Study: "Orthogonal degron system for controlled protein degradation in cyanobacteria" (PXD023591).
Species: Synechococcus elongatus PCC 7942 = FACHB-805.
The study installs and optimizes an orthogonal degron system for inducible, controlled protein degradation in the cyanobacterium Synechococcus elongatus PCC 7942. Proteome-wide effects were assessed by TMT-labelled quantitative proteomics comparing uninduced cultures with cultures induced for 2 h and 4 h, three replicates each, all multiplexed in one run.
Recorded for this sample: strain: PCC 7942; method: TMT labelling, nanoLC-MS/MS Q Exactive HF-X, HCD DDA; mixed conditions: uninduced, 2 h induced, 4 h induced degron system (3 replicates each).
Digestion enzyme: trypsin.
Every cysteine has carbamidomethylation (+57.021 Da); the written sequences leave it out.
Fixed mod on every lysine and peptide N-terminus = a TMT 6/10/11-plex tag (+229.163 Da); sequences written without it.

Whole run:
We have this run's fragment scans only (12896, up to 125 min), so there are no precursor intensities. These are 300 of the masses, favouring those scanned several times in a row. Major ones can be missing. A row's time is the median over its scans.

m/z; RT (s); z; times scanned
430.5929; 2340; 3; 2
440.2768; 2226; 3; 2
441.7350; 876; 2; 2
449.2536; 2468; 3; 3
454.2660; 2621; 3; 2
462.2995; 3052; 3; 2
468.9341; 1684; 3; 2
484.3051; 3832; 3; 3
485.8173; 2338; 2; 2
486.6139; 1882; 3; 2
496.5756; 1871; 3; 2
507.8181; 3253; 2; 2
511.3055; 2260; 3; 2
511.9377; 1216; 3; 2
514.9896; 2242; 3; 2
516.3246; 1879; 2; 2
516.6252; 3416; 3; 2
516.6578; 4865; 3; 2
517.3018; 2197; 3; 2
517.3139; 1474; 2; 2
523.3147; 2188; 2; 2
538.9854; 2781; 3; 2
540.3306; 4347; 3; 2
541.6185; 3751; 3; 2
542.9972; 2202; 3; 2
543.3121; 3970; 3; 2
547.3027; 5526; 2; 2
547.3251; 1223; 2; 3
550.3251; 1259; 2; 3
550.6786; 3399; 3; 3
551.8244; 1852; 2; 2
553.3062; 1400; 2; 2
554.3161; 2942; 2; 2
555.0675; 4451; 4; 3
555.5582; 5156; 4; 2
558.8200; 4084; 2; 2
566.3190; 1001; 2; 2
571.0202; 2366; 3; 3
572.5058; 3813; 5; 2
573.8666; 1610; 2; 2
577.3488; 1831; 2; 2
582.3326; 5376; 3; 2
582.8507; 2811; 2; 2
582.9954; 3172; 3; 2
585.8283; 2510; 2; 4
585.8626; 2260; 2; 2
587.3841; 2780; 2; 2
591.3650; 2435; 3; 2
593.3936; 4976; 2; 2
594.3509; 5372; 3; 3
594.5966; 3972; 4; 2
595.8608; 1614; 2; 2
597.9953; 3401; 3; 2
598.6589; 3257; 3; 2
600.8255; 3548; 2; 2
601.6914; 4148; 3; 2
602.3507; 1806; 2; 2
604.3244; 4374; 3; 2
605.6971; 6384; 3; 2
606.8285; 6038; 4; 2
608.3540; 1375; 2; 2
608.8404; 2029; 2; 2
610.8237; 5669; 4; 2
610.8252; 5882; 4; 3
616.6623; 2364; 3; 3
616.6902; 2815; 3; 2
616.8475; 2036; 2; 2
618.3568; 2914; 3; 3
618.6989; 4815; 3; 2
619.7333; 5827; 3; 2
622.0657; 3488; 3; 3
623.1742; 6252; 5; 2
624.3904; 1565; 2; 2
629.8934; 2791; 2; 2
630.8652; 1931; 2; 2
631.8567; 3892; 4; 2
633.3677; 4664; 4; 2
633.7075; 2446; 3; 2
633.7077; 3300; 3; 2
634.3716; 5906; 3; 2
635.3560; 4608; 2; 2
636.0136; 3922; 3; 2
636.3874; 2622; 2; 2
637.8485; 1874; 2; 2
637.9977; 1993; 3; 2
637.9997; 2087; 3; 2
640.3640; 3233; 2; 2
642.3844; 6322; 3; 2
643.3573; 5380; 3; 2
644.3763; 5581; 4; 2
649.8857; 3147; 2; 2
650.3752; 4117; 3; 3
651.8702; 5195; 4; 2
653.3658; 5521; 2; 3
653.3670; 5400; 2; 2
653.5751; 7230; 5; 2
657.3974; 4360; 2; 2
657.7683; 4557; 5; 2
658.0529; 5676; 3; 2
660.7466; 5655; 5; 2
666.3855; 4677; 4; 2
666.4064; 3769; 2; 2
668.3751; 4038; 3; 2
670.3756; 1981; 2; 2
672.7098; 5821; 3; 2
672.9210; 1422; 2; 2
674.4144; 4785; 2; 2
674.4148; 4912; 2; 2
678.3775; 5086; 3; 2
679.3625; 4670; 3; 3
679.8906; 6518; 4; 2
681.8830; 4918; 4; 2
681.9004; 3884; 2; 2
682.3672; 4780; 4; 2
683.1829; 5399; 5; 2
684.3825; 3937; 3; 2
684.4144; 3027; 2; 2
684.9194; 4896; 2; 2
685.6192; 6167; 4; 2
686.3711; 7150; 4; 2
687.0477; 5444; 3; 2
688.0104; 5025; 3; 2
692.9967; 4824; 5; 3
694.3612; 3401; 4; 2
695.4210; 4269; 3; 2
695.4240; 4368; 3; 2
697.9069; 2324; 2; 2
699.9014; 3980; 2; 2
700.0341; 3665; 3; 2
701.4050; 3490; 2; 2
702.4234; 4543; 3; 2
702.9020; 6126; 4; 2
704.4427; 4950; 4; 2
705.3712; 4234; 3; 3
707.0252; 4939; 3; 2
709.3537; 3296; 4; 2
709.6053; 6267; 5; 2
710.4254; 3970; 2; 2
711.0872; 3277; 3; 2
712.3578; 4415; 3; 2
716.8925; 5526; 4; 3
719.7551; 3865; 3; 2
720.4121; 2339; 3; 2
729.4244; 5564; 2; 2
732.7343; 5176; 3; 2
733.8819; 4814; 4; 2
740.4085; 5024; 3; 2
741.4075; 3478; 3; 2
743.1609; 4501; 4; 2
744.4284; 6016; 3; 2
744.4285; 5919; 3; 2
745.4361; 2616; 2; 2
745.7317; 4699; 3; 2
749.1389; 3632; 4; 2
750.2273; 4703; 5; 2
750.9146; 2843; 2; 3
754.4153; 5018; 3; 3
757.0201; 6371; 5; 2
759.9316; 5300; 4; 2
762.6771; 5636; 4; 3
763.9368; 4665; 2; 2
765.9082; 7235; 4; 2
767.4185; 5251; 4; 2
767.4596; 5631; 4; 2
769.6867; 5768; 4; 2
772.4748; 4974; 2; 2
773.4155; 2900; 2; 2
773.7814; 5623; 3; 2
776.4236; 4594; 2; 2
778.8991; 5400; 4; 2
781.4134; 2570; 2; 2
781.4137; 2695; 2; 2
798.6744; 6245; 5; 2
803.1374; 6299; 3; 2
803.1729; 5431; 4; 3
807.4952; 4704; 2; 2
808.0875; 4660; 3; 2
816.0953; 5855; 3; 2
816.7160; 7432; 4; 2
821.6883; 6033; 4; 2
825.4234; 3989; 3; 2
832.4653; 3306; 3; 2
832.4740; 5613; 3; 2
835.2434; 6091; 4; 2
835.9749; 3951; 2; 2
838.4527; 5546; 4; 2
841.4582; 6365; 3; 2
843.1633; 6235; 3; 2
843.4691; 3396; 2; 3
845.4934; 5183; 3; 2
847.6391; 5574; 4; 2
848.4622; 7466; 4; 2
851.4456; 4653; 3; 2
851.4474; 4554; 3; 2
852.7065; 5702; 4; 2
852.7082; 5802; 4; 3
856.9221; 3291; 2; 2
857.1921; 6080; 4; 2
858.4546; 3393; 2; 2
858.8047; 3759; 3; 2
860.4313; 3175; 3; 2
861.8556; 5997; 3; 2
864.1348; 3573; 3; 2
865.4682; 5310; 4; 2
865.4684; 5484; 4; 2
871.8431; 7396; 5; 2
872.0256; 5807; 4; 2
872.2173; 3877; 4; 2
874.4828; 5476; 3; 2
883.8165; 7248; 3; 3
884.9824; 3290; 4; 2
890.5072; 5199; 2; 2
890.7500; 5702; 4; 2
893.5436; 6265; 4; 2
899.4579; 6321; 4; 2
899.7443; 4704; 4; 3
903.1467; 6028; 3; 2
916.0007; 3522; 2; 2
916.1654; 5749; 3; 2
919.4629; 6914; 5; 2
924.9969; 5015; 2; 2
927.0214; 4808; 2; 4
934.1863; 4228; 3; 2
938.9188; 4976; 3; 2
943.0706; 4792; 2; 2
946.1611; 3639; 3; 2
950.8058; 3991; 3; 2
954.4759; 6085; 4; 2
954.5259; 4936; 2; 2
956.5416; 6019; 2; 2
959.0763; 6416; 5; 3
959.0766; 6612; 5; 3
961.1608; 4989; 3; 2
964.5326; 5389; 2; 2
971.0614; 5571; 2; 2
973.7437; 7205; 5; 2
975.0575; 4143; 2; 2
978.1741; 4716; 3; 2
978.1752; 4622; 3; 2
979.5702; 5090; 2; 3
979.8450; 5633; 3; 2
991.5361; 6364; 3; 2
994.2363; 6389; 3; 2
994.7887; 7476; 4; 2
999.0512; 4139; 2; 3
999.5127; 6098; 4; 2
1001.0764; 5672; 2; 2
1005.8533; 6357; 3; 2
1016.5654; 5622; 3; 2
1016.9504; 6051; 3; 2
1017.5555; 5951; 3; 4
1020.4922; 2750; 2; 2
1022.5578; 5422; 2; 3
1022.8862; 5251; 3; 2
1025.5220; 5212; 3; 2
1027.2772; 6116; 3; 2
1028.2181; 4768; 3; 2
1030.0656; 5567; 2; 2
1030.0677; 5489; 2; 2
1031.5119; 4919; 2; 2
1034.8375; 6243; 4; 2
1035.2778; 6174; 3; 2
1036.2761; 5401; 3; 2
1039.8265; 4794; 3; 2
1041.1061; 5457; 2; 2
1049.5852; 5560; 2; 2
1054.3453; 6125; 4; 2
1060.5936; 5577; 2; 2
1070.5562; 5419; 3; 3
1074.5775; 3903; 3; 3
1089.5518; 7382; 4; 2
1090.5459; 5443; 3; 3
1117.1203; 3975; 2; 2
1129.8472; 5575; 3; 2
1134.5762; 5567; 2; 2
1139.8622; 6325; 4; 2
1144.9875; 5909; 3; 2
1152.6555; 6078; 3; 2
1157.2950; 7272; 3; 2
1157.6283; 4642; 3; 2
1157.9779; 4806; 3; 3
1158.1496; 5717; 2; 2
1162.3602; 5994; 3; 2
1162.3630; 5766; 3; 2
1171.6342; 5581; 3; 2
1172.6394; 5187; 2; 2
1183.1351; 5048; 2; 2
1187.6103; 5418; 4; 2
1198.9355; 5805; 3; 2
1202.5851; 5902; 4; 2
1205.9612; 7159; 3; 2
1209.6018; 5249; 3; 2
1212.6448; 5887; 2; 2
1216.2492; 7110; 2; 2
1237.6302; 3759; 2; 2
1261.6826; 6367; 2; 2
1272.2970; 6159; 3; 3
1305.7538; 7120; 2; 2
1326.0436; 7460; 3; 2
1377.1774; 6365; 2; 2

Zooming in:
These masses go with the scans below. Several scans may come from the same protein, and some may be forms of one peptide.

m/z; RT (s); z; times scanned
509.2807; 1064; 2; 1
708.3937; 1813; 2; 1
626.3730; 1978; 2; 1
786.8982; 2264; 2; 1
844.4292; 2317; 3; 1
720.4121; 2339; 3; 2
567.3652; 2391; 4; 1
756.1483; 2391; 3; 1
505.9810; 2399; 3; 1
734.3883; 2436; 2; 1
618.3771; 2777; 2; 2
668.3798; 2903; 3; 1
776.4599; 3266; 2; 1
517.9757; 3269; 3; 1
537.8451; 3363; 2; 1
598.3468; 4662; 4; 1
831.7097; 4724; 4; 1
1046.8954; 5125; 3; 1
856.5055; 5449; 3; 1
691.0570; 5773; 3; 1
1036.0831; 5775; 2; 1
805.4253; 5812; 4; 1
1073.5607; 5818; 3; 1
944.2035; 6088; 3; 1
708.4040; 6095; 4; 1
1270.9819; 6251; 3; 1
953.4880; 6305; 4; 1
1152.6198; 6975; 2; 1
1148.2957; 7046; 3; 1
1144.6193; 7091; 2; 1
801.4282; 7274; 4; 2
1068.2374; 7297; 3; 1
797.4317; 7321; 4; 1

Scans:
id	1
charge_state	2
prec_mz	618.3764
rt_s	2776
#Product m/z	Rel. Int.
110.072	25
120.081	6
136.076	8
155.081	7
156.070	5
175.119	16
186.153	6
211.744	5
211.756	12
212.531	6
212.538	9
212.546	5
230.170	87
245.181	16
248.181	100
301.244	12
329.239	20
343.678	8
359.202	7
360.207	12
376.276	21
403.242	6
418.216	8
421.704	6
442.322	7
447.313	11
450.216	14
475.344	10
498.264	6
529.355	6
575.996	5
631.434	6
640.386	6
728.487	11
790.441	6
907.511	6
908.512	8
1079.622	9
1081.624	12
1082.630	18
Rank 1: VLSMEAK
Conf.: fairly confident
Source protein: Membrane-associated 30 kD protein-like (Synpcc7942_0794, Q31Q43)
Fragment matches:
230.170	whole tag
301.244	a1
329.239	b1
376.276	y1
442.322	b2
447.313	y2
529.355	b3
907.511	y6

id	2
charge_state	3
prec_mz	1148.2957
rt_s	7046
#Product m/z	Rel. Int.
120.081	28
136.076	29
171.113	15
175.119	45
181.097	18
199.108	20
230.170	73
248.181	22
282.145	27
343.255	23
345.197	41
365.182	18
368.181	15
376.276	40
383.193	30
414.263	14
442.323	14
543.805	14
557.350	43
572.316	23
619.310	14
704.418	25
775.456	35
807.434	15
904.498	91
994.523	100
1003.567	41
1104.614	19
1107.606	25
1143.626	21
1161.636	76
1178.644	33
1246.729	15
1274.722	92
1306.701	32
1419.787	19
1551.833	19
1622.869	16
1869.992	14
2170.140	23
Rank 1: IVDFAEVTGIPTTTFAMLQALPNTALWHR
Conf.: fairly confident
Source protein: Elongator protein 3/MiaB/NifB (Synpcc7942_1621, Q31MR8)
Fragment matches:
120.081	imm(F)
171.113	int GI
175.119	y1
181.097	int PT-H2O
199.108	int PT
230.170	whole tag
343.255	b1
442.323	b2
557.350	b3
619.310	int PTTTFA
704.418	b4
775.456	b5
904.498	b6
994.523	y8
1003.567	b7
1104.614	b8
1107.606	y9
1143.626	b9-H2O
1161.636	b9
1178.644	y10
1246.729	a10
1274.722	b10
1306.701	y11
1419.787	y12
1869.992	y16

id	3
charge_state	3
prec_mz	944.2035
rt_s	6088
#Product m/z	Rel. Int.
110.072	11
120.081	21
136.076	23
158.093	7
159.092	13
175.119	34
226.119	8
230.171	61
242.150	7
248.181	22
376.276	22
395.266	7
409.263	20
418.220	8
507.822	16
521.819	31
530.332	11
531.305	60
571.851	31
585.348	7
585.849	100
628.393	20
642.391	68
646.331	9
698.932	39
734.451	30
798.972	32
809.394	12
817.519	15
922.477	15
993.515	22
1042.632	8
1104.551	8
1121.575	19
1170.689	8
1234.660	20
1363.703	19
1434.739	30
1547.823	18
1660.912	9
Rank 1: TKEPQQLLAELQALYDLGWR
Conf.: confident
Source protein: Elongator protein 3/MiaB/NifB (Synpcc7942_1621, Q31MR8)
Fragment matches:
136.076	imm(Y)
158.093	y1-NH3
159.092	imm(W)
175.119	y1
226.119	int PQ
230.171	whole tag
242.150	int QL
409.263	b3++
418.220	y3
521.819	b5++
531.305	y4
585.849	b6++
642.391	b7++
646.331	y5
698.932	b8++
734.451	b9++
798.972	b10++
809.394	y6
817.519	b3
922.477	y7
993.515	y8
1042.632	b5
1104.551	y9-NH3
1121.575	y9
1170.689	b6
1234.660	y10
1363.703	y11
1434.739	y12
1547.823	y13
1660.912	y14

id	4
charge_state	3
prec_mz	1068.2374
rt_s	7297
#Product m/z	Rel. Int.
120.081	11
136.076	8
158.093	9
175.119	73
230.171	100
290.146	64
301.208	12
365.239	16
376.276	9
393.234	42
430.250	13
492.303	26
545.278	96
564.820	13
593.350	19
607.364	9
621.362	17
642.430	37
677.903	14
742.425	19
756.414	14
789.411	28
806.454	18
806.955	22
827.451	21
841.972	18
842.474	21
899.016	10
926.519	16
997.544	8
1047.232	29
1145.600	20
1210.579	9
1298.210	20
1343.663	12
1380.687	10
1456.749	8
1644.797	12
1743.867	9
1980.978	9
Rank 1: AEDPEKILEQALM(ox)DMQEDLIQLR
Conf.: confident
Source protein: Membrane-associated 30 kD protein-like (Synpcc7942_0794, Q31Q43)
Fragment matches:
158.093	y1-NH3
175.119	y1
230.171	whole tag
301.208	b1
430.250	b2
545.278	b3
564.820	b6++
621.362	b7++
642.430	y5
677.903	b8++
742.425	b9++
806.454	b10++
806.955	b10++ 13C
841.972	b11++
842.474	b11++ 13C
1145.600	y9
1343.663	y11-CH4SO
1456.749	y12-CH4SO
Probably mixed in: YVTYAVFTGDASILDDR (2+, m/z 1068.06): y2 290.146, b2 492.303, b3 593.350, b4 756.414, y7 789.411, b5 827.451, b6 926.519

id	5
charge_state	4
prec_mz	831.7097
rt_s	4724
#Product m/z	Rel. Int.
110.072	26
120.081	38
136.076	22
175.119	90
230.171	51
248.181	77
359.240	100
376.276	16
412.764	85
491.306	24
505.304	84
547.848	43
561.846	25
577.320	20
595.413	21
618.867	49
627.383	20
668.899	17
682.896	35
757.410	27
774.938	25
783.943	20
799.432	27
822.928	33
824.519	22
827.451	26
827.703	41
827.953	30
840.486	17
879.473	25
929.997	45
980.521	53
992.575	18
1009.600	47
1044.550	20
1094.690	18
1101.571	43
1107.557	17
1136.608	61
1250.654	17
Rank 1: LRLPDANINQTTLMNFVPTRPVEDIAR
Conf.: confident
Source protein: Elongator protein 3/MiaB/NifB (Synpcc7942_1621, Q31MR8)
Fragment matches:
120.081	imm(F)
175.119	y1
230.171	whole tag
359.240	y3
412.764	b5++
505.304	b7++
561.846	b8++
577.320	y10++
595.413	b3-NH3
618.867	b9++
682.896	b10++
757.410	y13++
774.938	b12-H2O++
783.943	b12++
799.432	y7
822.928	y14++
824.519	b5
827.451	precursor-NH3++++
827.703	precursor-NH3++++ 13C
827.953	precursor-NH3++++ 13C2
840.486	b13++
879.473	y15++
929.997	y16++
980.521	y17++
992.575	b7-NH3
1009.600	b7
1044.550	y18++
1101.571	y19++
1136.608	y10-NH3
1250.654	y22++

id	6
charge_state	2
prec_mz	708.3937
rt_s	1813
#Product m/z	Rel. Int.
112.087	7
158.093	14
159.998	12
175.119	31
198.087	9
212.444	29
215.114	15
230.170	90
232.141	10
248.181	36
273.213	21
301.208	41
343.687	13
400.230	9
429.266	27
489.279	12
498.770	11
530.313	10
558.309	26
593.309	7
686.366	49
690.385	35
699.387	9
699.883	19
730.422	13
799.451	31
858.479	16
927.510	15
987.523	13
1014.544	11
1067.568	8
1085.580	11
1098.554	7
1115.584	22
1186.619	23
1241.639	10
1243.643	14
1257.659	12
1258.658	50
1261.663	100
Rank 1: AQEQLQSAVGR
Conf.: confident
Source protein: Membrane-associated 30 kD protein-like (Synpcc7942_0794, Q31Q43)
Fragment matches:
112.087	imm(R-NH3)
158.093	y1-NH3
175.119	y1
215.114	y2-NH3
230.170	whole tag
232.141	y2
273.213	a1
301.208	b1
429.266	b2
489.279	y5
530.313	a3
558.309	b3
686.366	b4
699.387	precursor-H2O++
699.883	precursor-NH3++
730.422	y7
799.451	b5
858.479	y8
927.510	b6
987.523	y9
1014.544	b7
1067.568	b8-H2O
1085.580	b8
1098.554	y10-NH3
1115.584	y10

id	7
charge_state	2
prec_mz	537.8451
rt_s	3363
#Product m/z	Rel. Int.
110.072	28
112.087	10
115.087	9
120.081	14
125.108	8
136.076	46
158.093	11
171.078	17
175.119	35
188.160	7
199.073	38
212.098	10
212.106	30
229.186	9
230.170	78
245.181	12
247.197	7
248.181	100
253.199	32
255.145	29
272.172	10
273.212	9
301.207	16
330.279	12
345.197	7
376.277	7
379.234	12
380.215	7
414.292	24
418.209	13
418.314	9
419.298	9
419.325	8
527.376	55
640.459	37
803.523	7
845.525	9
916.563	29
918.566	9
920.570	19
Rank 1: ALLIYPR
Conf.: confident
Source protein: Elongator protein 3/MiaB/NifB (Synpcc7942_1621, Q31MR8)
Fragment matches:
112.087	imm(R-NH3)
136.076	imm(Y)
158.093	y1-NH3
175.119	y1
230.170	whole tag
255.145	y2-NH3
272.172	y2
273.212	a1
301.207	b1
379.234	y6-NH3++
414.292	b2
418.209	y3-NH3
527.376	b3
640.459	b4
803.523	b5

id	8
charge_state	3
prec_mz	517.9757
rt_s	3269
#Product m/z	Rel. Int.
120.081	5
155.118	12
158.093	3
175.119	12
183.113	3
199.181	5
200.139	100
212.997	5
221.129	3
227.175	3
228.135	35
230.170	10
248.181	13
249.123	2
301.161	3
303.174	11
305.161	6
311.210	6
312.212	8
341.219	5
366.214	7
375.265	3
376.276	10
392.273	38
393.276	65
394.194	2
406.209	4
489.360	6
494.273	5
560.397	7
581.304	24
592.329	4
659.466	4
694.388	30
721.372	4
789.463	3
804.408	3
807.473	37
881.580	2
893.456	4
Rank 1: TFNETAVALK
Conf.: fairly confident
Source protein: Membrane-associated 30 kD protein-like (Synpcc7942_0794, Q31Q43)
Fragment matches:
120.081	imm(F)
230.170	whole tag
376.276	y1
489.360	y2
560.397	y3
592.329	b3
659.466	y4
721.372	b4
804.408	b5-H2O
893.456	b6

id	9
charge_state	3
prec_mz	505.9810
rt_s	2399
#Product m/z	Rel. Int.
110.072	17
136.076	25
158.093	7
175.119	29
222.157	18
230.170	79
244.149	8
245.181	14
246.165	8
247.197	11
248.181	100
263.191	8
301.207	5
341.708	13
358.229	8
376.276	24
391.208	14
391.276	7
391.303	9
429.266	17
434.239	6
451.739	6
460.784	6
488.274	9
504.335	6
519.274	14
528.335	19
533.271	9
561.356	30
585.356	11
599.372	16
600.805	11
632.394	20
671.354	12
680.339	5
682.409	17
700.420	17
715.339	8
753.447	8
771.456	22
Rank 1: QAVATAIAGQK
Conf.: confident
Source protein: Membrane-associated 30 kD protein-like (Synpcc7942_0794, Q31Q43)
Fragment matches:
230.170	whole tag
358.229	b1
376.276	y1
429.266	b2
504.335	y2
528.335	b3
561.356	y3
599.372	b4
632.394	y4
682.409	b5-H2O
700.420	b5
753.447	b6-H2O
771.456	b6

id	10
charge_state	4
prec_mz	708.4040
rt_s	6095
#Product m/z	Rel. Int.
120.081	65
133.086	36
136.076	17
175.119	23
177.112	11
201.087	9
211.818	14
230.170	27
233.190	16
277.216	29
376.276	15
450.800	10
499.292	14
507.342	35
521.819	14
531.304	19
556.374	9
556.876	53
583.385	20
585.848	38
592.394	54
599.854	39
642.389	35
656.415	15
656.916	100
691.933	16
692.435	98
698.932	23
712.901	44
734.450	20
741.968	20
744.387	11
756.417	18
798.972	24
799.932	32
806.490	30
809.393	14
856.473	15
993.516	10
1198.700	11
Same neutral mass as scan 3, at another charge and at about the same time. Recurring here: that scan's b7++, b8++, b9++, b10++, y1, y4, y6 and y8.
Rank 1: TKEPQQLLAELQALYDLGWR
Conf.: confident
Source protein: Elongator protein 3/MiaB/NifB (Synpcc7942_1621, Q31MR8)
Fragment matches:
136.076	imm(Y)
175.119	y1
230.170	whole tag
521.819	b5++
531.304	y4
585.848	b6++
642.389	b7++
698.932	b8++
734.450	b9++
798.972	b10++
809.393	y6
993.516	y8

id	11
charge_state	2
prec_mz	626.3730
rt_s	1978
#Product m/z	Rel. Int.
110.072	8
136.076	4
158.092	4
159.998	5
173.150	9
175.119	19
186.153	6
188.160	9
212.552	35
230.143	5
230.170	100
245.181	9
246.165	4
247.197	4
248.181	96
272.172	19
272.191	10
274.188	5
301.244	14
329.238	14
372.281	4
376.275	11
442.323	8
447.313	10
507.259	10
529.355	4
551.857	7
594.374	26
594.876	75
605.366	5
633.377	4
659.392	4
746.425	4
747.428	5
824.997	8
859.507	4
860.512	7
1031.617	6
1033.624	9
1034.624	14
Compared with scan 1, the neutral mass is about 15.99 Da heavier. Shared peaks include that scan's b1, b2, b3, y1 and y2.
Rank 1: VLSM(ox)EAK
Conf.: fairly confident
Source protein: Membrane-associated 30 kD protein-like (Synpcc7942_0794, Q31Q43)
Fragment matches:
230.170	whole tag
301.244	a1
329.238	b1
376.275	y1
442.323	b2
447.313	y2
529.355	b3
594.374	precursor-CH4SO++
659.392	y4-CH4SO
746.425	y5-CH4SO
859.507	y6-CH4SO

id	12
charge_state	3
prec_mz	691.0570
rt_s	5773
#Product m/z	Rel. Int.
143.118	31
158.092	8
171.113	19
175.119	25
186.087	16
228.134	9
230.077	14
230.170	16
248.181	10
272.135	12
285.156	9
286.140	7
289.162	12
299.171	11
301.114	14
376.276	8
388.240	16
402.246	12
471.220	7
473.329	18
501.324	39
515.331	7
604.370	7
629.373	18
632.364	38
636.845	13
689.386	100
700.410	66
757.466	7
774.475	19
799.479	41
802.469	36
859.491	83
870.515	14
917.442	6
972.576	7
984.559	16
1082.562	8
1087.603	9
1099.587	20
Rank 1: GTLMGLGIDNAVANLLNR
Conf.: confident
Source protein: Type 2 NADH dehydrogenase (Synpcc7942_0198, Q31RT9)
Fragment matches:
143.118	int GL-CO
158.092	y1-NH3
171.113	int GL
175.119	y1
186.087	int NA
228.134	int NL
230.077	int DN
230.170	whole tag
272.135	y2-NH3
285.156	int NAV
286.140	int GID
289.162	y2
299.171	int ANL
301.114	int DNA
388.240	b2
402.246	y3
473.329	a3
501.324	b3
515.331	y4
604.370	a4
629.373	y5
632.364	b4
689.386	b5
700.410	y6
774.475	a6
799.479	y7
802.469	b6
859.491	b7
870.515	y8
972.576	b8
984.559	y9
1082.562	y10-NH3
1087.603	b9
1099.587	y10

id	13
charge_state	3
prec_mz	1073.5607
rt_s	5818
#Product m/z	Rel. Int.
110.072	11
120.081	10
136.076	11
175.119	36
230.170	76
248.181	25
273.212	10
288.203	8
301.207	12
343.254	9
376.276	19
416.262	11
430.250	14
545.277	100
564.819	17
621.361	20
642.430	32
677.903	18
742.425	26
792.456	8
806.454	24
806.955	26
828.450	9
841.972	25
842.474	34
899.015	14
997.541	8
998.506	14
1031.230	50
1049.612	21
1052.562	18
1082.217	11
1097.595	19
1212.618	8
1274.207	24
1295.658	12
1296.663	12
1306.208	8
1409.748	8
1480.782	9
Relative to scan 4, the neutral mass is about 15.97 Da heavier. Shared peaks include scan 4's b6++, b7++, b8++, b9++, b10++, b11++, y1 and y5.
Rank 1: AEDPEKILEQALM(ox)DM(ox)QEDLIQLR
Conf.: confident
Source protein: Membrane-associated 30 kD protein-like (Synpcc7942_0794, Q31Q43)
Fragment matches:
175.119	y1
230.170	whole tag
273.212	a1
288.203	y2
301.207	b1
416.262	y3
430.250	b2
545.277	b3
564.819	b6++
621.361	b7++
642.430	y5
677.903	b8++
742.425	b9++
806.454	b10++
806.955	b10++ 13C
841.972	b11++
842.474	b11++ 13C
997.541	y8-NH3
1097.595	y9-CH4SO
1212.618	y10-CH4SO

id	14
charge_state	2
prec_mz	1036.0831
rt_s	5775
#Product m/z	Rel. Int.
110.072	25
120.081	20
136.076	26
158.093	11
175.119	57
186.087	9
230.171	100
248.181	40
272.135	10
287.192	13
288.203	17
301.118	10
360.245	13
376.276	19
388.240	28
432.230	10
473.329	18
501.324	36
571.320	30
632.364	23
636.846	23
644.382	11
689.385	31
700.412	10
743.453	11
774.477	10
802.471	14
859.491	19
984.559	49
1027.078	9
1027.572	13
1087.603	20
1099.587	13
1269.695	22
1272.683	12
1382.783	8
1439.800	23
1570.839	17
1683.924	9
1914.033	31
The same neutral mass as scan 12, at another charge and at about the same time. The peaks in common include that scan's b5, b6, b7, b9, y1, y6, y9 and y10.
Rank 1: GTLMGLGIDNAVANLLNR
Conf.: confident
Source protein: Type 2 NADH dehydrogenase (Synpcc7942_0198, Q31RT9)
Fragment matches:
158.093	y1-NH3
175.119	y1
186.087	int NA
230.171	whole tag
272.135	y2-NH3
287.192	b1
360.245	a2
388.240	b2
473.329	a3
501.324	b3
632.364	b4
689.385	b5
700.412	y6
774.477	a6
802.471	b6
859.491	b7
984.559	y9
1027.078	precursor-H2O++
1027.572	precursor-NH3++
1087.603	b9
1099.587	y10
1269.695	y12
1272.683	b11
1382.783	y13
1439.800	y14
1570.839	y15
1683.924	y16

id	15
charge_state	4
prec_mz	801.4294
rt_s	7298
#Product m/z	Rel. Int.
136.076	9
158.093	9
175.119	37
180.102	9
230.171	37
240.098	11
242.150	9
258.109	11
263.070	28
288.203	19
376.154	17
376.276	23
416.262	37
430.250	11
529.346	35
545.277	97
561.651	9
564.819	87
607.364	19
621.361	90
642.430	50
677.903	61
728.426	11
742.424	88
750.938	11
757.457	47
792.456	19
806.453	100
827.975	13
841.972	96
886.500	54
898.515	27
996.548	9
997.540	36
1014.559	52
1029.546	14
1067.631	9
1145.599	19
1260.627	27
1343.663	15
Same neutral mass as scan 4, in a different charge state and at about the same time. Recurring here: scan 4's b7++, b8++, b9++, b10++, b11++, y1, y5 and y9.
Rank 1: AEDPEKILEQALM(ox)DMQEDLIQLR
Conf.: confident
Source protein: Membrane-associated 30 kD protein-like (Synpcc7942_0794, Q31Q43)
Fragment matches:
158.093	y1-NH3
175.119	y1
230.171	whole tag
240.098	int EQ-H2O
242.150	int IQ
258.109	int EQ
263.070	int M(ox)D
288.203	y2
376.154	int LM(ox)D
416.262	y3
430.250	b2
529.346	y4
545.277	b3
564.819	b6++
621.361	b7++
642.430	y5
677.903	b8++
742.424	b9++
757.457	y6
806.453	b10++
841.972	b11++
886.500	y7
898.515	b12++
996.548	y8-H2O
997.540	y8-NH3
1014.559	y8
1029.546	b14++
1145.599	y9
1260.627	y10
1343.663	y11-CH4SO

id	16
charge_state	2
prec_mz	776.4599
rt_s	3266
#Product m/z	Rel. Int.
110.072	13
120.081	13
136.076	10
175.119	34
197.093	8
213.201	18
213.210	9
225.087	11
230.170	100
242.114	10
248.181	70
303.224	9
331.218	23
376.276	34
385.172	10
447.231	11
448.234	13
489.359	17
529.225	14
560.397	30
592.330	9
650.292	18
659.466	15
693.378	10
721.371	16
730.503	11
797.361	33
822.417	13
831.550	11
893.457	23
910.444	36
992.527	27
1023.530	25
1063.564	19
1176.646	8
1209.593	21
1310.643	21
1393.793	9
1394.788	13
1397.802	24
The same neutral mass as scan 8, at another charge and at about the same time. Shared peaks include that scan's b3, b4, b6, y1, y2, y3 and y4.
Rank 1: TFNETAVALK
Conf.: confident
Source protein: Membrane-associated 30 kD protein-like (Synpcc7942_0794, Q31Q43)
Fragment matches:
120.081	imm(F)
230.170	whole tag
303.224	a1
331.218	b1
376.276	y1
489.359	y2
560.397	y3
592.330	b3
659.466	y4
693.378	a4
721.371	b4
730.503	y5
822.417	b5
831.550	y6
893.457	b6
992.527	b7
1063.564	b8
1176.646	b9

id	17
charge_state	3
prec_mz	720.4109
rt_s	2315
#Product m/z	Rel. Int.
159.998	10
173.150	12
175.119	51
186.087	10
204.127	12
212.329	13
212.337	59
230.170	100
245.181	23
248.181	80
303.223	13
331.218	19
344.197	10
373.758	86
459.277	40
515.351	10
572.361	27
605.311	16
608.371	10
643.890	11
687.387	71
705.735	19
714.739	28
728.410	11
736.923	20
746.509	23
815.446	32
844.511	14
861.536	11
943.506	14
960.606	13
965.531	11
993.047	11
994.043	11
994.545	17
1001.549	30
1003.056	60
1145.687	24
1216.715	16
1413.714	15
Rank 1: TQLDQQAGQVDTLKR
Conf.: confident
Source protein: Membrane-associated 30 kD protein-like (Synpcc7942_0794, Q31Q43)
Fragment matches:
175.119	y1
186.087	int GQ
230.170	whole tag
303.223	a1
331.218	b1
373.758	y4++
459.277	b2
515.351	y2-NH3
572.361	b3
687.387	b4
714.739	precursor-NH3+++
728.410	y11-NH3++
736.923	y11++
746.509	y4
815.446	b5
844.511	y5-NH3
861.536	y5
943.506	b6
960.606	y6
1145.687	y8
1216.715	y9
1413.714	b11

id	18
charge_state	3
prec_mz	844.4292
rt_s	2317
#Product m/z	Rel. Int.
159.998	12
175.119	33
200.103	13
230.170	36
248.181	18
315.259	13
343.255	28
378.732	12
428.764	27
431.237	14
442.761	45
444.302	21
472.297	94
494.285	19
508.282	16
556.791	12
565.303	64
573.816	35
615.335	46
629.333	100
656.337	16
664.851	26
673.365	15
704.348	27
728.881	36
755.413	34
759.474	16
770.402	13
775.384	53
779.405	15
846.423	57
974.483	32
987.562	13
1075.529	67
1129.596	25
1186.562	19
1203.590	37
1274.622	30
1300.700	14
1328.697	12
Rank 1: RIEQQMNQAQTQAASWQQR
Conf.: confident
Source protein: Membrane-associated 30 kD protein-like (Synpcc7942_0794, Q31Q43)
Fragment matches:
175.119	y1
200.103	int QA
230.170	whole tag
378.732	b4++
431.237	y3
442.761	b5++
508.282	b6++
556.791	b7-NH3++
565.303	b7++
629.333	b8++
656.337	b9-NH3++
664.851	b9++
704.348	y5
728.881	b10++
770.402	b11-H2O++
775.384	y6
779.405	b11++
846.423	y7
974.483	y8
1075.529	y9
1129.596	b7
1186.562	y10-NH3
1203.590	y10
1274.622	y11
1300.700	a9
1328.697	b9

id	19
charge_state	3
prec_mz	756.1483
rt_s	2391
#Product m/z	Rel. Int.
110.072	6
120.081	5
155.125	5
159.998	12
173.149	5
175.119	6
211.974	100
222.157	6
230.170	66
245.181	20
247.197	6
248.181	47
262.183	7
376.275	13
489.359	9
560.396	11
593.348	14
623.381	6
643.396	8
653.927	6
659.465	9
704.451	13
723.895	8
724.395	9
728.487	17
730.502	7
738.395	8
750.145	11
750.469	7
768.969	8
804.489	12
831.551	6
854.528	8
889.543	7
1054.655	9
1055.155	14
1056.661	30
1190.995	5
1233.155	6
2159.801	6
Compared with scan 8, the neutral mass is about 714.52 Da heavier. Shared peaks include that scan's y1, y2, y3 and y4.
Rank 1: KKTFNETAVALK
Conf.: confident
Source protein: Membrane-associated 30 kD protein-like (Synpcc7942_0794, Q31Q43)
Fragment matches:
120.081	imm(F)
230.170	whole tag
245.181	y2++
376.275	y1
489.359	y2
560.396	y3
653.927	b5++
659.465	y4
730.502	y5
750.145	precursor-H2O+++
750.469	precursor-NH3+++
768.969	b7++
804.489	b8++
831.551	y6
889.543	b10++

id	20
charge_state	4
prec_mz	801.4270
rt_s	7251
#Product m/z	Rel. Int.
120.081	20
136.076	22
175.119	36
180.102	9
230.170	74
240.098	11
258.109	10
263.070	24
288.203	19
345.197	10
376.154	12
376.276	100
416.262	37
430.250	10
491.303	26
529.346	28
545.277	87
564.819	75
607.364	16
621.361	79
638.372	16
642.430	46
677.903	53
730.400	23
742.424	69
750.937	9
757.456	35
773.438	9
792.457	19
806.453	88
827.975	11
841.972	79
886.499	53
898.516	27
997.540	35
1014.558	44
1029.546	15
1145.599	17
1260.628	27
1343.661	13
Same precursor as scan 15. Recurring here: scan 15's y3, y4, y5, y6, y7, y8, y9 and y10.
Rank 1: AEDPEKILEQALM(ox)DMQEDLIQLR
Conf.: confident
Source protein: Membrane-associated 30 kD protein-like (Synpcc7942_0794, Q31Q43)
Fragment matches:
175.119	y1
230.170	whole tag
240.098	int EQ-H2O
258.109	int EQ
263.070	int M(ox)D
288.203	y2
376.154	int LM(ox)D
416.262	y3
430.250	b2
529.346	y4
545.277	b3
564.819	b6++
621.361	b7++
642.430	y5
677.903	b8++
742.424	b9++
757.456	y6
806.453	b10++
841.972	b11++
886.499	y7
898.516	b12++
997.540	y8-NH3
1014.558	y8
1029.546	b14++
1145.599	y9
1260.628	y10
1343.661	y11-CH4SO

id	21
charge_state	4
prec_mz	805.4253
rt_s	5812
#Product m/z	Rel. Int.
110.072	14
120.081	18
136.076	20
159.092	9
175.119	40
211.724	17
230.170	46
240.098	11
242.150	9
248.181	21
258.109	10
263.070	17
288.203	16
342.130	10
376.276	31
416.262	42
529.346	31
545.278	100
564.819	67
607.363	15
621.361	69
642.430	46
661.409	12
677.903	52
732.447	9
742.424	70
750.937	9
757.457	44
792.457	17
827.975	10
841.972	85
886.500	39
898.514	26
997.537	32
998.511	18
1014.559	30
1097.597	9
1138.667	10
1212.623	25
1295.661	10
Same neutral mass as scan 13, at another charge and at about the same time. The peaks in common include scan 13's b7++, b8++, b9++, b11++, y1, y2, y3 and y5.
Rank 1: AEDPEKILEQALM(ox)DM(ox)QEDLIQLR
Conf.: confident
Source protein: Membrane-associated 30 kD protein-like (Synpcc7942_0794, Q31Q43)
Fragment matches:
175.119	y1
230.170	whole tag
240.098	int EQ-H2O
242.150	int IQ
258.109	int EQ
263.070	int M(ox)D
288.203	y2
342.130	int EDP
416.262	y3
529.346	y4
545.278	b3
564.819	b6++
621.361	b7++
642.430	y5
677.903	b8++
742.424	b9++
757.457	y6
841.972	b11++
886.500	y7
898.514	b12++
997.537	y8-NH3
1014.559	y8
1097.597	y9-CH4SO
1212.623	y10-CH4SO

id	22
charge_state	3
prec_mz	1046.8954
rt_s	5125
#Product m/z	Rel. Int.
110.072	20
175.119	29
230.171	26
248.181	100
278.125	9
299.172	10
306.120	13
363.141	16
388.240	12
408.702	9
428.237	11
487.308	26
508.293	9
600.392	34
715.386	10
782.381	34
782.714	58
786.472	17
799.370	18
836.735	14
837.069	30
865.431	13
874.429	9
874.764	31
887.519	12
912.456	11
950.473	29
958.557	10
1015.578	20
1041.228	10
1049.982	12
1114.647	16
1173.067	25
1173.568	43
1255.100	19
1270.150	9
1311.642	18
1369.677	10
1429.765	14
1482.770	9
Rank 1: GTVIWTAGVSNNPLLSQLEIPASDRDR
Conf.: fairly confident
Source protein: Type 2 NADH dehydrogenase (Synpcc7942_0198, Q31RT9)
Fragment matches:
175.119	y1
230.171	whole tag
388.240	b2
408.702	y7++
428.237	y3-H2O
487.308	b3
600.392	b4
786.472	b5
799.370	y7-NH3
887.519	b6
912.456	y8-NH3
958.557	b7
1015.578	b8
1041.228	precursor-NH3+++
1114.647	b9
1270.150	y23++
1369.677	y12-NH3
1429.765	b12

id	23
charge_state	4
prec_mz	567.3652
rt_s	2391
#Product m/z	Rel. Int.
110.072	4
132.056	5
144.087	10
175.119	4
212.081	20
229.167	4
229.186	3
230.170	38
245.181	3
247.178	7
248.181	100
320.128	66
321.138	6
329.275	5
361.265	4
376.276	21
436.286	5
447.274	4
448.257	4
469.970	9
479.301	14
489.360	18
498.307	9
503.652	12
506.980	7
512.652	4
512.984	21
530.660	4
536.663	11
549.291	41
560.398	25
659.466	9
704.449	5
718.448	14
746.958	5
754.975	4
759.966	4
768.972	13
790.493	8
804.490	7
Same neutral mass as scan 19, in a different charge state and at about the same time. The peaks in common include scan 19's b7++, b8++, y1, y2, y2++, y3 and y4.
Rank 1: KKTFNETAVALK
Conf.: confident
Source protein: Membrane-associated 30 kD protein-like (Synpcc7942_0794, Q31Q43)
Fragment matches:
230.170	whole tag
245.181	y2++
376.276	y1
436.286	b5+++
479.301	b6+++
489.360	y2
512.984	b7+++
536.663	b8+++
560.398	y3
659.466	y4
718.448	b6++
759.966	b7-H2O++
768.972	b7++
804.490	b8++

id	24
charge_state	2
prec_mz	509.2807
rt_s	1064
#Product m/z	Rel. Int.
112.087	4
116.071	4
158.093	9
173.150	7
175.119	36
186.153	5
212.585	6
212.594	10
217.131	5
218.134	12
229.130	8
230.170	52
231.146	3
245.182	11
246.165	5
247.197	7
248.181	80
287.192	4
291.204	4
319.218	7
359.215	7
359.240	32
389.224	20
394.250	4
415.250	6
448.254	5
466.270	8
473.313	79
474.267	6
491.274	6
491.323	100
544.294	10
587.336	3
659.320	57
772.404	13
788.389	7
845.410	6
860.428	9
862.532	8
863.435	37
Rank 1: GQEDLAR
Conf.: confident
Source protein: Membrane-associated 30 kD protein-like (Synpcc7942_0794, Q31Q43)
Fragment matches:
112.087	imm(R-NH3)
158.093	y1-NH3
175.119	y1
229.130	y2-NH3
230.170	whole tag
287.192	b1
359.240	y3
415.250	b2
474.267	y4
544.294	b3
659.320	b4
772.404	b5

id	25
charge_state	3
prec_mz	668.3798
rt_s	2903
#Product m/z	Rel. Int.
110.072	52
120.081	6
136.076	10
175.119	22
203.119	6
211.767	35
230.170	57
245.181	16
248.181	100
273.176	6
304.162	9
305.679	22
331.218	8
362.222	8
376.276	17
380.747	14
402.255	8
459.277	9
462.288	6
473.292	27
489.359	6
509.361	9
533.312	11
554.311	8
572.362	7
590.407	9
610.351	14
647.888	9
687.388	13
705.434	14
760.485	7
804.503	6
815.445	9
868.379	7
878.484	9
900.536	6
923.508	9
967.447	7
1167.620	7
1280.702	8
Relative to scan 17, this peptide measures about 156.09 Da lighter. Shared peaks include scan 17's b1, b2, b3, b4 and b5. Shifted by that mass: that scan's y4 to 590.407 (y3 here), y5 to 705.434 (y4 here), y6 to 804.503 (y5 here).
Rank 1: TQLDQQAGQVDTLK
Conf.: confident
Source protein: Membrane-associated 30 kD protein-like (Synpcc7942_0794, Q31Q43)
Fragment matches:
230.170	whole tag
245.181	y2++
331.218	b1
376.276	y1
459.277	b2
489.359	y2
572.362	b3
590.407	y3
687.388	b4
705.434	y4
804.503	y5
815.445	b5

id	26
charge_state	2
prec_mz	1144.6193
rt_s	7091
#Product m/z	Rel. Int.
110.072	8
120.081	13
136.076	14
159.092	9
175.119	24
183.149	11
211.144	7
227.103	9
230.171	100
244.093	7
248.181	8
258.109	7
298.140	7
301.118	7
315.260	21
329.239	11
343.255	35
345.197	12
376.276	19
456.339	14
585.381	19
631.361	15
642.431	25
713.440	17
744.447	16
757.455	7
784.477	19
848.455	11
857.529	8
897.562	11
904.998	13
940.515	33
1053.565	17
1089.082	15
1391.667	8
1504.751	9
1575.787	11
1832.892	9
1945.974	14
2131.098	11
Relative to scan 20, the neutral mass is about 914.45 Da lighter. Recurring here: that scan's y1, y5 and y6.
Rank 1: ILEQALMDMQEDLIQLR
Conf.: confident
Source protein: Membrane-associated 30 kD protein-like (Synpcc7942_0794, Q31Q43)
Fragment matches:
175.119	y1
230.171	whole tag
315.260	a1
343.255	b1
456.339	b2
585.381	b3
642.431	y5
713.440	b4
757.455	y6
784.477	b5
897.562	b6
1391.667	y11
1504.751	y12
1575.787	y13
1832.892	y15
1945.974	y16

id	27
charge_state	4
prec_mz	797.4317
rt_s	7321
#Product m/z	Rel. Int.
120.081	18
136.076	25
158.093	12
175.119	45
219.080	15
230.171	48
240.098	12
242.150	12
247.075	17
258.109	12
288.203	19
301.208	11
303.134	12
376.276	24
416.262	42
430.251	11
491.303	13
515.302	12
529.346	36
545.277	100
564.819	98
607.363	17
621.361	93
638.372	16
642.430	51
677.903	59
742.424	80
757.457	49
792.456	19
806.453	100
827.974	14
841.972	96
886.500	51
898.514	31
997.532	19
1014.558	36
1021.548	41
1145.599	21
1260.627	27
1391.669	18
Against scan 20, the neutral mass is about 15.98 Da lighter. Shared peaks include that scan's y3, y4, y5, y6, y7, y8, y9 and y10. Moved by the same mass, divided by the ion's charge: scan 20's b14++ to 1021.548.
Rank 1: AEDPEKILEQALMDMQEDLIQLR
Conf.: confident
Source protein: Membrane-associated 30 kD protein-like (Synpcc7942_0794, Q31Q43)
Fragment matches:
158.093	y1-NH3
175.119	y1
219.080	int MD-CO
230.171	whole tag
240.098	int EQ-H2O
242.150	int IQ
247.075	int MD
258.109	int EQ
288.203	y2
301.208	b1
416.262	y3
430.251	b2
529.346	y4
545.277	b3
564.819	b6++
621.361	b7++
642.430	y5
677.903	b8++
742.424	b9++
757.457	y6
806.453	b10++
841.972	b11++
886.500	y7
898.514	b12++
997.532	y8-NH3
1014.558	y8
1021.548	b14++
1145.599	y9
1260.627	y10
1391.669	y11

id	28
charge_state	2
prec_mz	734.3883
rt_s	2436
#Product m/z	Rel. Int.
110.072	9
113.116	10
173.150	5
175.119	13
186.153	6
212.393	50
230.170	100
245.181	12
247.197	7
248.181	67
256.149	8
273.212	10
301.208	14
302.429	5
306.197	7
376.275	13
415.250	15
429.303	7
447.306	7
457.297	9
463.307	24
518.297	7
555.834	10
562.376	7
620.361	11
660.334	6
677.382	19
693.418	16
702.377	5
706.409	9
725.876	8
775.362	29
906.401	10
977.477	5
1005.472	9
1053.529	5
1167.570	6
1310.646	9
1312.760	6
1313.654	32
Rank 1: ANMNDMVSK
Conf.: confident
Source protein: Membrane-associated 30 kD protein-like (Synpcc7942_0794, Q31Q43)
Fragment matches:
230.170	whole tag
273.212	a1
301.208	b1
376.275	y1
415.250	b2
463.307	y2
518.297	a3
562.376	y3
660.334	b4
693.418	y4
725.876	precursor-NH3++
775.362	b5
906.401	b6
977.477	a7
1005.472	b7
1053.529	y7
1167.570	y8

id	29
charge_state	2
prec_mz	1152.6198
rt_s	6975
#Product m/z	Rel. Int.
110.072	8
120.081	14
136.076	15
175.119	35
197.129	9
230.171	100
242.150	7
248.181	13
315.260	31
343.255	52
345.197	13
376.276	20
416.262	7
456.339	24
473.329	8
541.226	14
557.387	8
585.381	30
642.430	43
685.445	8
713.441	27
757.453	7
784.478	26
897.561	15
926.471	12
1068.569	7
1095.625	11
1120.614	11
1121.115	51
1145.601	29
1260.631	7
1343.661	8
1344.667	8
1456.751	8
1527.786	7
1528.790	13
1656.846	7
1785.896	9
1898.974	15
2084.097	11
Against scan 26, the neutral mass is about 16.00 Da heavier. Shared peaks include that scan's b2, b3, b4, b5, b6, y1, y5 and y6.
Rank 1: ILEQALM(ox)DMQEDLIQLR
Conf.: confident
Source protein: Membrane-associated 30 kD protein-like (Synpcc7942_0794, Q31Q43)
Fragment matches:
175.119	y1
230.171	whole tag
242.150	int IQ
315.260	a1
343.255	b1
416.262	y3
456.339	b2
557.387	a3
585.381	b3
642.430	y5
685.445	a4
713.441	b4
757.453	y6
784.478	b5
897.561	b6
1095.625	b8-CH4SO
1120.614	precursor-CH4SO++
1145.601	y9
1260.631	y10
1343.661	y11-CH4SO
1344.667	y11-CH4SO 13C
1456.751	y12-CH4SO
1527.786	y13-CH4SO

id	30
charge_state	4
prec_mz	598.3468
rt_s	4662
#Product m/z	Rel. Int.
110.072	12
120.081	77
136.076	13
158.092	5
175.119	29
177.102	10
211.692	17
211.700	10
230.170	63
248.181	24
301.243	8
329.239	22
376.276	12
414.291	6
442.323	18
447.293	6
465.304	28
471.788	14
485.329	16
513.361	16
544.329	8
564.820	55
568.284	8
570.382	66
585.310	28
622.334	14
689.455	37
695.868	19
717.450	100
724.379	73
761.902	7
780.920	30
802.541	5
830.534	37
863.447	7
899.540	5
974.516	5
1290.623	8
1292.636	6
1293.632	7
Rank 1: VIAGFIIGFDGEKPGAGQR
Conf.: confident
Source protein: Elongator protein 3/MiaB/NifB (Synpcc7942_1621, Q31MR8)
Fragment matches:
120.081	imm(F)
158.092	y1-NH3
175.119	y1
230.170	whole tag
301.243	a1
329.239	b1
442.323	b2
471.788	y7++
513.361	b3
544.329	int GEK
564.820	y9++
568.284	y6-NH3
570.382	b4
585.310	y6
622.334	y10++
689.455	a5
695.868	y11++
717.450	b5
724.379	y12++
780.920	y13++
802.541	a6
830.534	b6

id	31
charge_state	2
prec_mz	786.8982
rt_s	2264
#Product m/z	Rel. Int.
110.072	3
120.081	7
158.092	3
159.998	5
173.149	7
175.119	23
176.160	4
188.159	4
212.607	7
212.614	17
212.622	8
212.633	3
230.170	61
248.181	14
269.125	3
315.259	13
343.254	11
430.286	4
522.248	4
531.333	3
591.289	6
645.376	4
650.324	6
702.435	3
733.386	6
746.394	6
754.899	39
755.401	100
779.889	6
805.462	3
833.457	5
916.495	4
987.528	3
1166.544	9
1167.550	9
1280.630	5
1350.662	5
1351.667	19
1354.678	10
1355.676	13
Rank 1: LSTNTSM(ox)AAFER
Conf.: confident
Source protein: Membrane-associated 30 kD protein-like (Synpcc7942_0794, Q31Q43)
Fragment matches:
120.081	imm(F)
158.092	y1-NH3
175.119	y1
230.170	whole tag
315.259	a1
343.254	b1
430.286	b2
531.333	b3
645.376	b4
754.899	precursor-CH4SO++
805.462	a6
833.457	b6
916.495	b7-CH4SO
987.528	b8-CH4SO
1166.544	y11-CH4SO
1167.550	y11-CH4SO 13C

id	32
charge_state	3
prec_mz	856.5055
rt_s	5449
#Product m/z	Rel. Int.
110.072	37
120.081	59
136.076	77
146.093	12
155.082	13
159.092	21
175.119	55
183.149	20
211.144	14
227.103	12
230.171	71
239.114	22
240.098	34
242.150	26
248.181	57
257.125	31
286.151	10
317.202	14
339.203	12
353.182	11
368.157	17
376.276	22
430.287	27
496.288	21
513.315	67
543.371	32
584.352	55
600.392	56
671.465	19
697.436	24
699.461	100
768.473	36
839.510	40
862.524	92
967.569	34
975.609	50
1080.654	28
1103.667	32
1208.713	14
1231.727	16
Rank 1: SLIGVYLQQQQLQAAIAPLQR
Conf.: confident
Source protein: TPR repeat (Synpcc7942_2280, Q31KV9)
Fragment matches:
136.076	imm(Y)
175.119	y1
183.149	int PL-CO
211.144	int PL
230.171	whole tag
242.150	int LQ
257.125	int QQ
286.151	y2-NH3
317.202	b1
339.203	int PLQ
430.287	b2
496.288	y4-NH3
513.315	y4
543.371	b3
584.352	y5
600.392	b4
671.465	a5
697.436	y6
699.461	b5
768.473	y7
839.510	y8
862.524	b6
967.569	y9
975.609	b7
1080.654	y10
1103.667	b8
1208.713	y11
1231.727	b9

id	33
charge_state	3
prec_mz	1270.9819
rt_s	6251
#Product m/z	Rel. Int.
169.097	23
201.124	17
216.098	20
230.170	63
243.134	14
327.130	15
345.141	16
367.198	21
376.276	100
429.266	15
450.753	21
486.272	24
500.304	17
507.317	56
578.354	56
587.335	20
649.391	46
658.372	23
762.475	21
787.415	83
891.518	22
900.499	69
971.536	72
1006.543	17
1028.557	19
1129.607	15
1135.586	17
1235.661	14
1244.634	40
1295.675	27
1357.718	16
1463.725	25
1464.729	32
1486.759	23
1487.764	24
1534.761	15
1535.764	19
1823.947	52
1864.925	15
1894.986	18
Rank 1: AQASAELAGTDLESQFVSLEAGGDVEDELAAMK
Conf.: confident
Source protein: Membrane-associated 30 kD protein-like (Synpcc7942_0794, Q31Q43)
Fragment matches:
201.124	int SL
216.098	int SQ
230.170	whole tag
243.134	int EL
327.130	int ESQ-H2O
345.141	int ESQ
376.276	y1
429.266	b2
500.304	b3
507.317	y2
578.354	y3
587.335	b4
649.391	y4
658.372	b5
762.475	y5
787.415	b6
891.518	y6
900.499	b7
971.536	b8
1006.543	y7
1028.557	b9
1129.607	b10
1135.586	y8
1244.634	b11
1357.718	b12
1463.725	y12
1464.729	y12 13C
1486.759	b13
1487.764	b13 13C
1534.761	y13
1535.764	y13 13C

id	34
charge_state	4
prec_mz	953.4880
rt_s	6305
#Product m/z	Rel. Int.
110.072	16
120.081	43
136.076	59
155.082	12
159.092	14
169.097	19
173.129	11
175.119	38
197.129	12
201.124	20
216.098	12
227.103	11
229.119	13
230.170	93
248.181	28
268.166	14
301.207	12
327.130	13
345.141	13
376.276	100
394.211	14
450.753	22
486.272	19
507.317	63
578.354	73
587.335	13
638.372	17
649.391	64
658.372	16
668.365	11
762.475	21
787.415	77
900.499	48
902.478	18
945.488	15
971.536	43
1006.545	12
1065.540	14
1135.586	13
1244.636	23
Same neutral mass as scan 33, in a different charge state. Recurring here: that scan's b11, y1, y2, y3, y4, y5, y7 and y8.
Rank 1: AQASAELAGTDLESQFVSLEAGGDVEDELAAMK
Conf.: fairly confident
Source protein: Membrane-associated 30 kD protein-like (Synpcc7942_0794, Q31Q43)
Fragment matches:
120.081	imm(F)
173.129	int SL-CO
201.124	int SL
216.098	int SQ
229.119	int DL
230.170	whole tag
301.207	b1
327.130	int ESQ-H2O
345.141	int ESQ
376.276	y1
507.317	y2
578.354	y3
587.335	b4
649.391	y4
658.372	b5
762.475	y5
787.415	b6
900.499	b7
971.536	b8
1006.545	y7
1135.586	y8
1244.636	b11

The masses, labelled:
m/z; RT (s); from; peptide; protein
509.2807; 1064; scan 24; GQEDLAR; Membrane-associated 30 kD protein-like (Q31Q43)
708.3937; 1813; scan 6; AQEQLQSAVGR; Membrane-associated 30 kD protein-like (Q31Q43)
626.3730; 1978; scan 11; VLSM(ox)EAK; Membrane-associated 30 kD protein-like (Q31Q43)
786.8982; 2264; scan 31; LSTNTSM(ox)AAFER; Membrane-associated 30 kD protein-like (Q31Q43)
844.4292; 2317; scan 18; RIEQQMNQAQTQAASWQQR; Membrane-associated 30 kD protein-like (Q31Q43)
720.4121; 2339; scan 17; TQLDQQAGQVDTLKR; Membrane-associated 30 kD protein-like (Q31Q43)
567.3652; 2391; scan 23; KKTFNETAVALK; Membrane-associated 30 kD protein-like (Q31Q43)
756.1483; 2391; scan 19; KKTFNETAVALK; Membrane-associated 30 kD protein-like (Q31Q43)
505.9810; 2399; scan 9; QAVATAIAGQK; Membrane-associated 30 kD protein-like (Q31Q43)
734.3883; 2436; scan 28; ANMNDMVSK; Membrane-associated 30 kD protein-like (Q31Q43)
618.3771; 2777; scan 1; VLSMEAK; Membrane-associated 30 kD protein-like (Q31Q43)
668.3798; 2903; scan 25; TQLDQQAGQVDTLK; Membrane-associated 30 kD protein-like (Q31Q43)
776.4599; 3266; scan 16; TFNETAVALK; Membrane-associated 30 kD protein-like (Q31Q43)
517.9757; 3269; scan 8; TFNETAVALK; Membrane-associated 30 kD protein-like (Q31Q43)
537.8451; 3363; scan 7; ALLIYPR; Elongator protein 3/MiaB/NifB (Q31MR8)
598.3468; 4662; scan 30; VIAGFIIGFDGEKPGAGQR; Elongator protein 3/MiaB/NifB (Q31MR8)
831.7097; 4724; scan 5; LRLPDANINQTTLMNFVPTRPVEDIAR; Elongator protein 3/MiaB/NifB (Q31MR8)
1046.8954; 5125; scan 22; GTVIWTAGVSNNPLLSQLEIPASDRDR; Type 2 NADH dehydrogenase (Q31RT9)
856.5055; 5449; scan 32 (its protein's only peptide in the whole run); SLIGVYLQQQQLQAAIAPLQR; TPR repeat (Q31KV9) (rests on one peptide)
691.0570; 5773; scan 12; GTLMGLGIDNAVANLLNR; Type 2 NADH dehydrogenase (Q31RT9)
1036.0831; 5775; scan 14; GTLMGLGIDNAVANLLNR; Type 2 NADH dehydrogenase (Q31RT9)
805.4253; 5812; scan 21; AEDPEKILEQALM(ox)DM(ox)QEDLIQLR; Membrane-associated 30 kD protein-like (Q31Q43)
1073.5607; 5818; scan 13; AEDPEKILEQALM(ox)DM(ox)QEDLIQLR; Membrane-associated 30 kD protein-like (Q31Q43)
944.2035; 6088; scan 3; TKEPQQLLAELQALYDLGWR; Elongator protein 3/MiaB/NifB (Q31MR8)
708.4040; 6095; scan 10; TKEPQQLLAELQALYDLGWR; Elongator protein 3/MiaB/NifB (Q31MR8)
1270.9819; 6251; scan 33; AQASAELAGTDLESQFVSLEAGGDVEDELAAMK; Membrane-associated 30 kD protein-like (Q31Q43)
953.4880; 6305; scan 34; AQASAELAGTDLESQFVSLEAGGDVEDELAAMK; Membrane-associated 30 kD protein-like (Q31Q43)
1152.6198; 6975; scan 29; ILEQALM(ox)DMQEDLIQLR; Membrane-associated 30 kD protein-like (Q31Q43)
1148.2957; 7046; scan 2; IVDFAEVTGIPTTTFAMLQALPNTALWHR; Elongator protein 3/MiaB/NifB (Q31MR8)
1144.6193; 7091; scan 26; ILEQALMDMQEDLIQLR; Membrane-associated 30 kD protein-like (Q31Q43)
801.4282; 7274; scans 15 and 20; AEDPEKILEQALM(ox)DMQEDLIQLR; Membrane-associated 30 kD protein-like (Q31Q43)
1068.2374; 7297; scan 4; AEDPEKILEQALM(ox)DMQEDLIQLR; Membrane-associated 30 kD protein-like (Q31Q43)
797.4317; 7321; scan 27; AEDPEKILEQALMDMQEDLIQLR; Membrane-associated 30 kD protein-like (Q31Q43)

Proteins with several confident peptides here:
- Scans 1, 4, 6, 8, 9, 11, 13, 15, 16, 17, 18, 19, 20, 21, 23, 24, 25, 26, 27, 28, 29, 31, 33 and 34: 14 peptides of Membrane-associated 30 kD protein-like (Synpcc7942_0794, Q31Q43). These scans cover residues 13-74, 82-88, 94-120, 148-170 and 175-214 of its 257 residues.
- Scans 2, 3, 5, 7, 10 and 30: 5 peptides of Elongator protein 3/MiaB/NifB (Synpcc7942_1621, Q31MR8). These scans cover residues 3-9, 197-216, 318-365 and 372-398 of its 522 residues.
- Scans 12, 14 and 22: 2 peptides of Type 2 NADH dehydrogenase (Synpcc7942_0198, Q31RT9). These scans cover residues 265-291 and 359-376 of its 478 residues.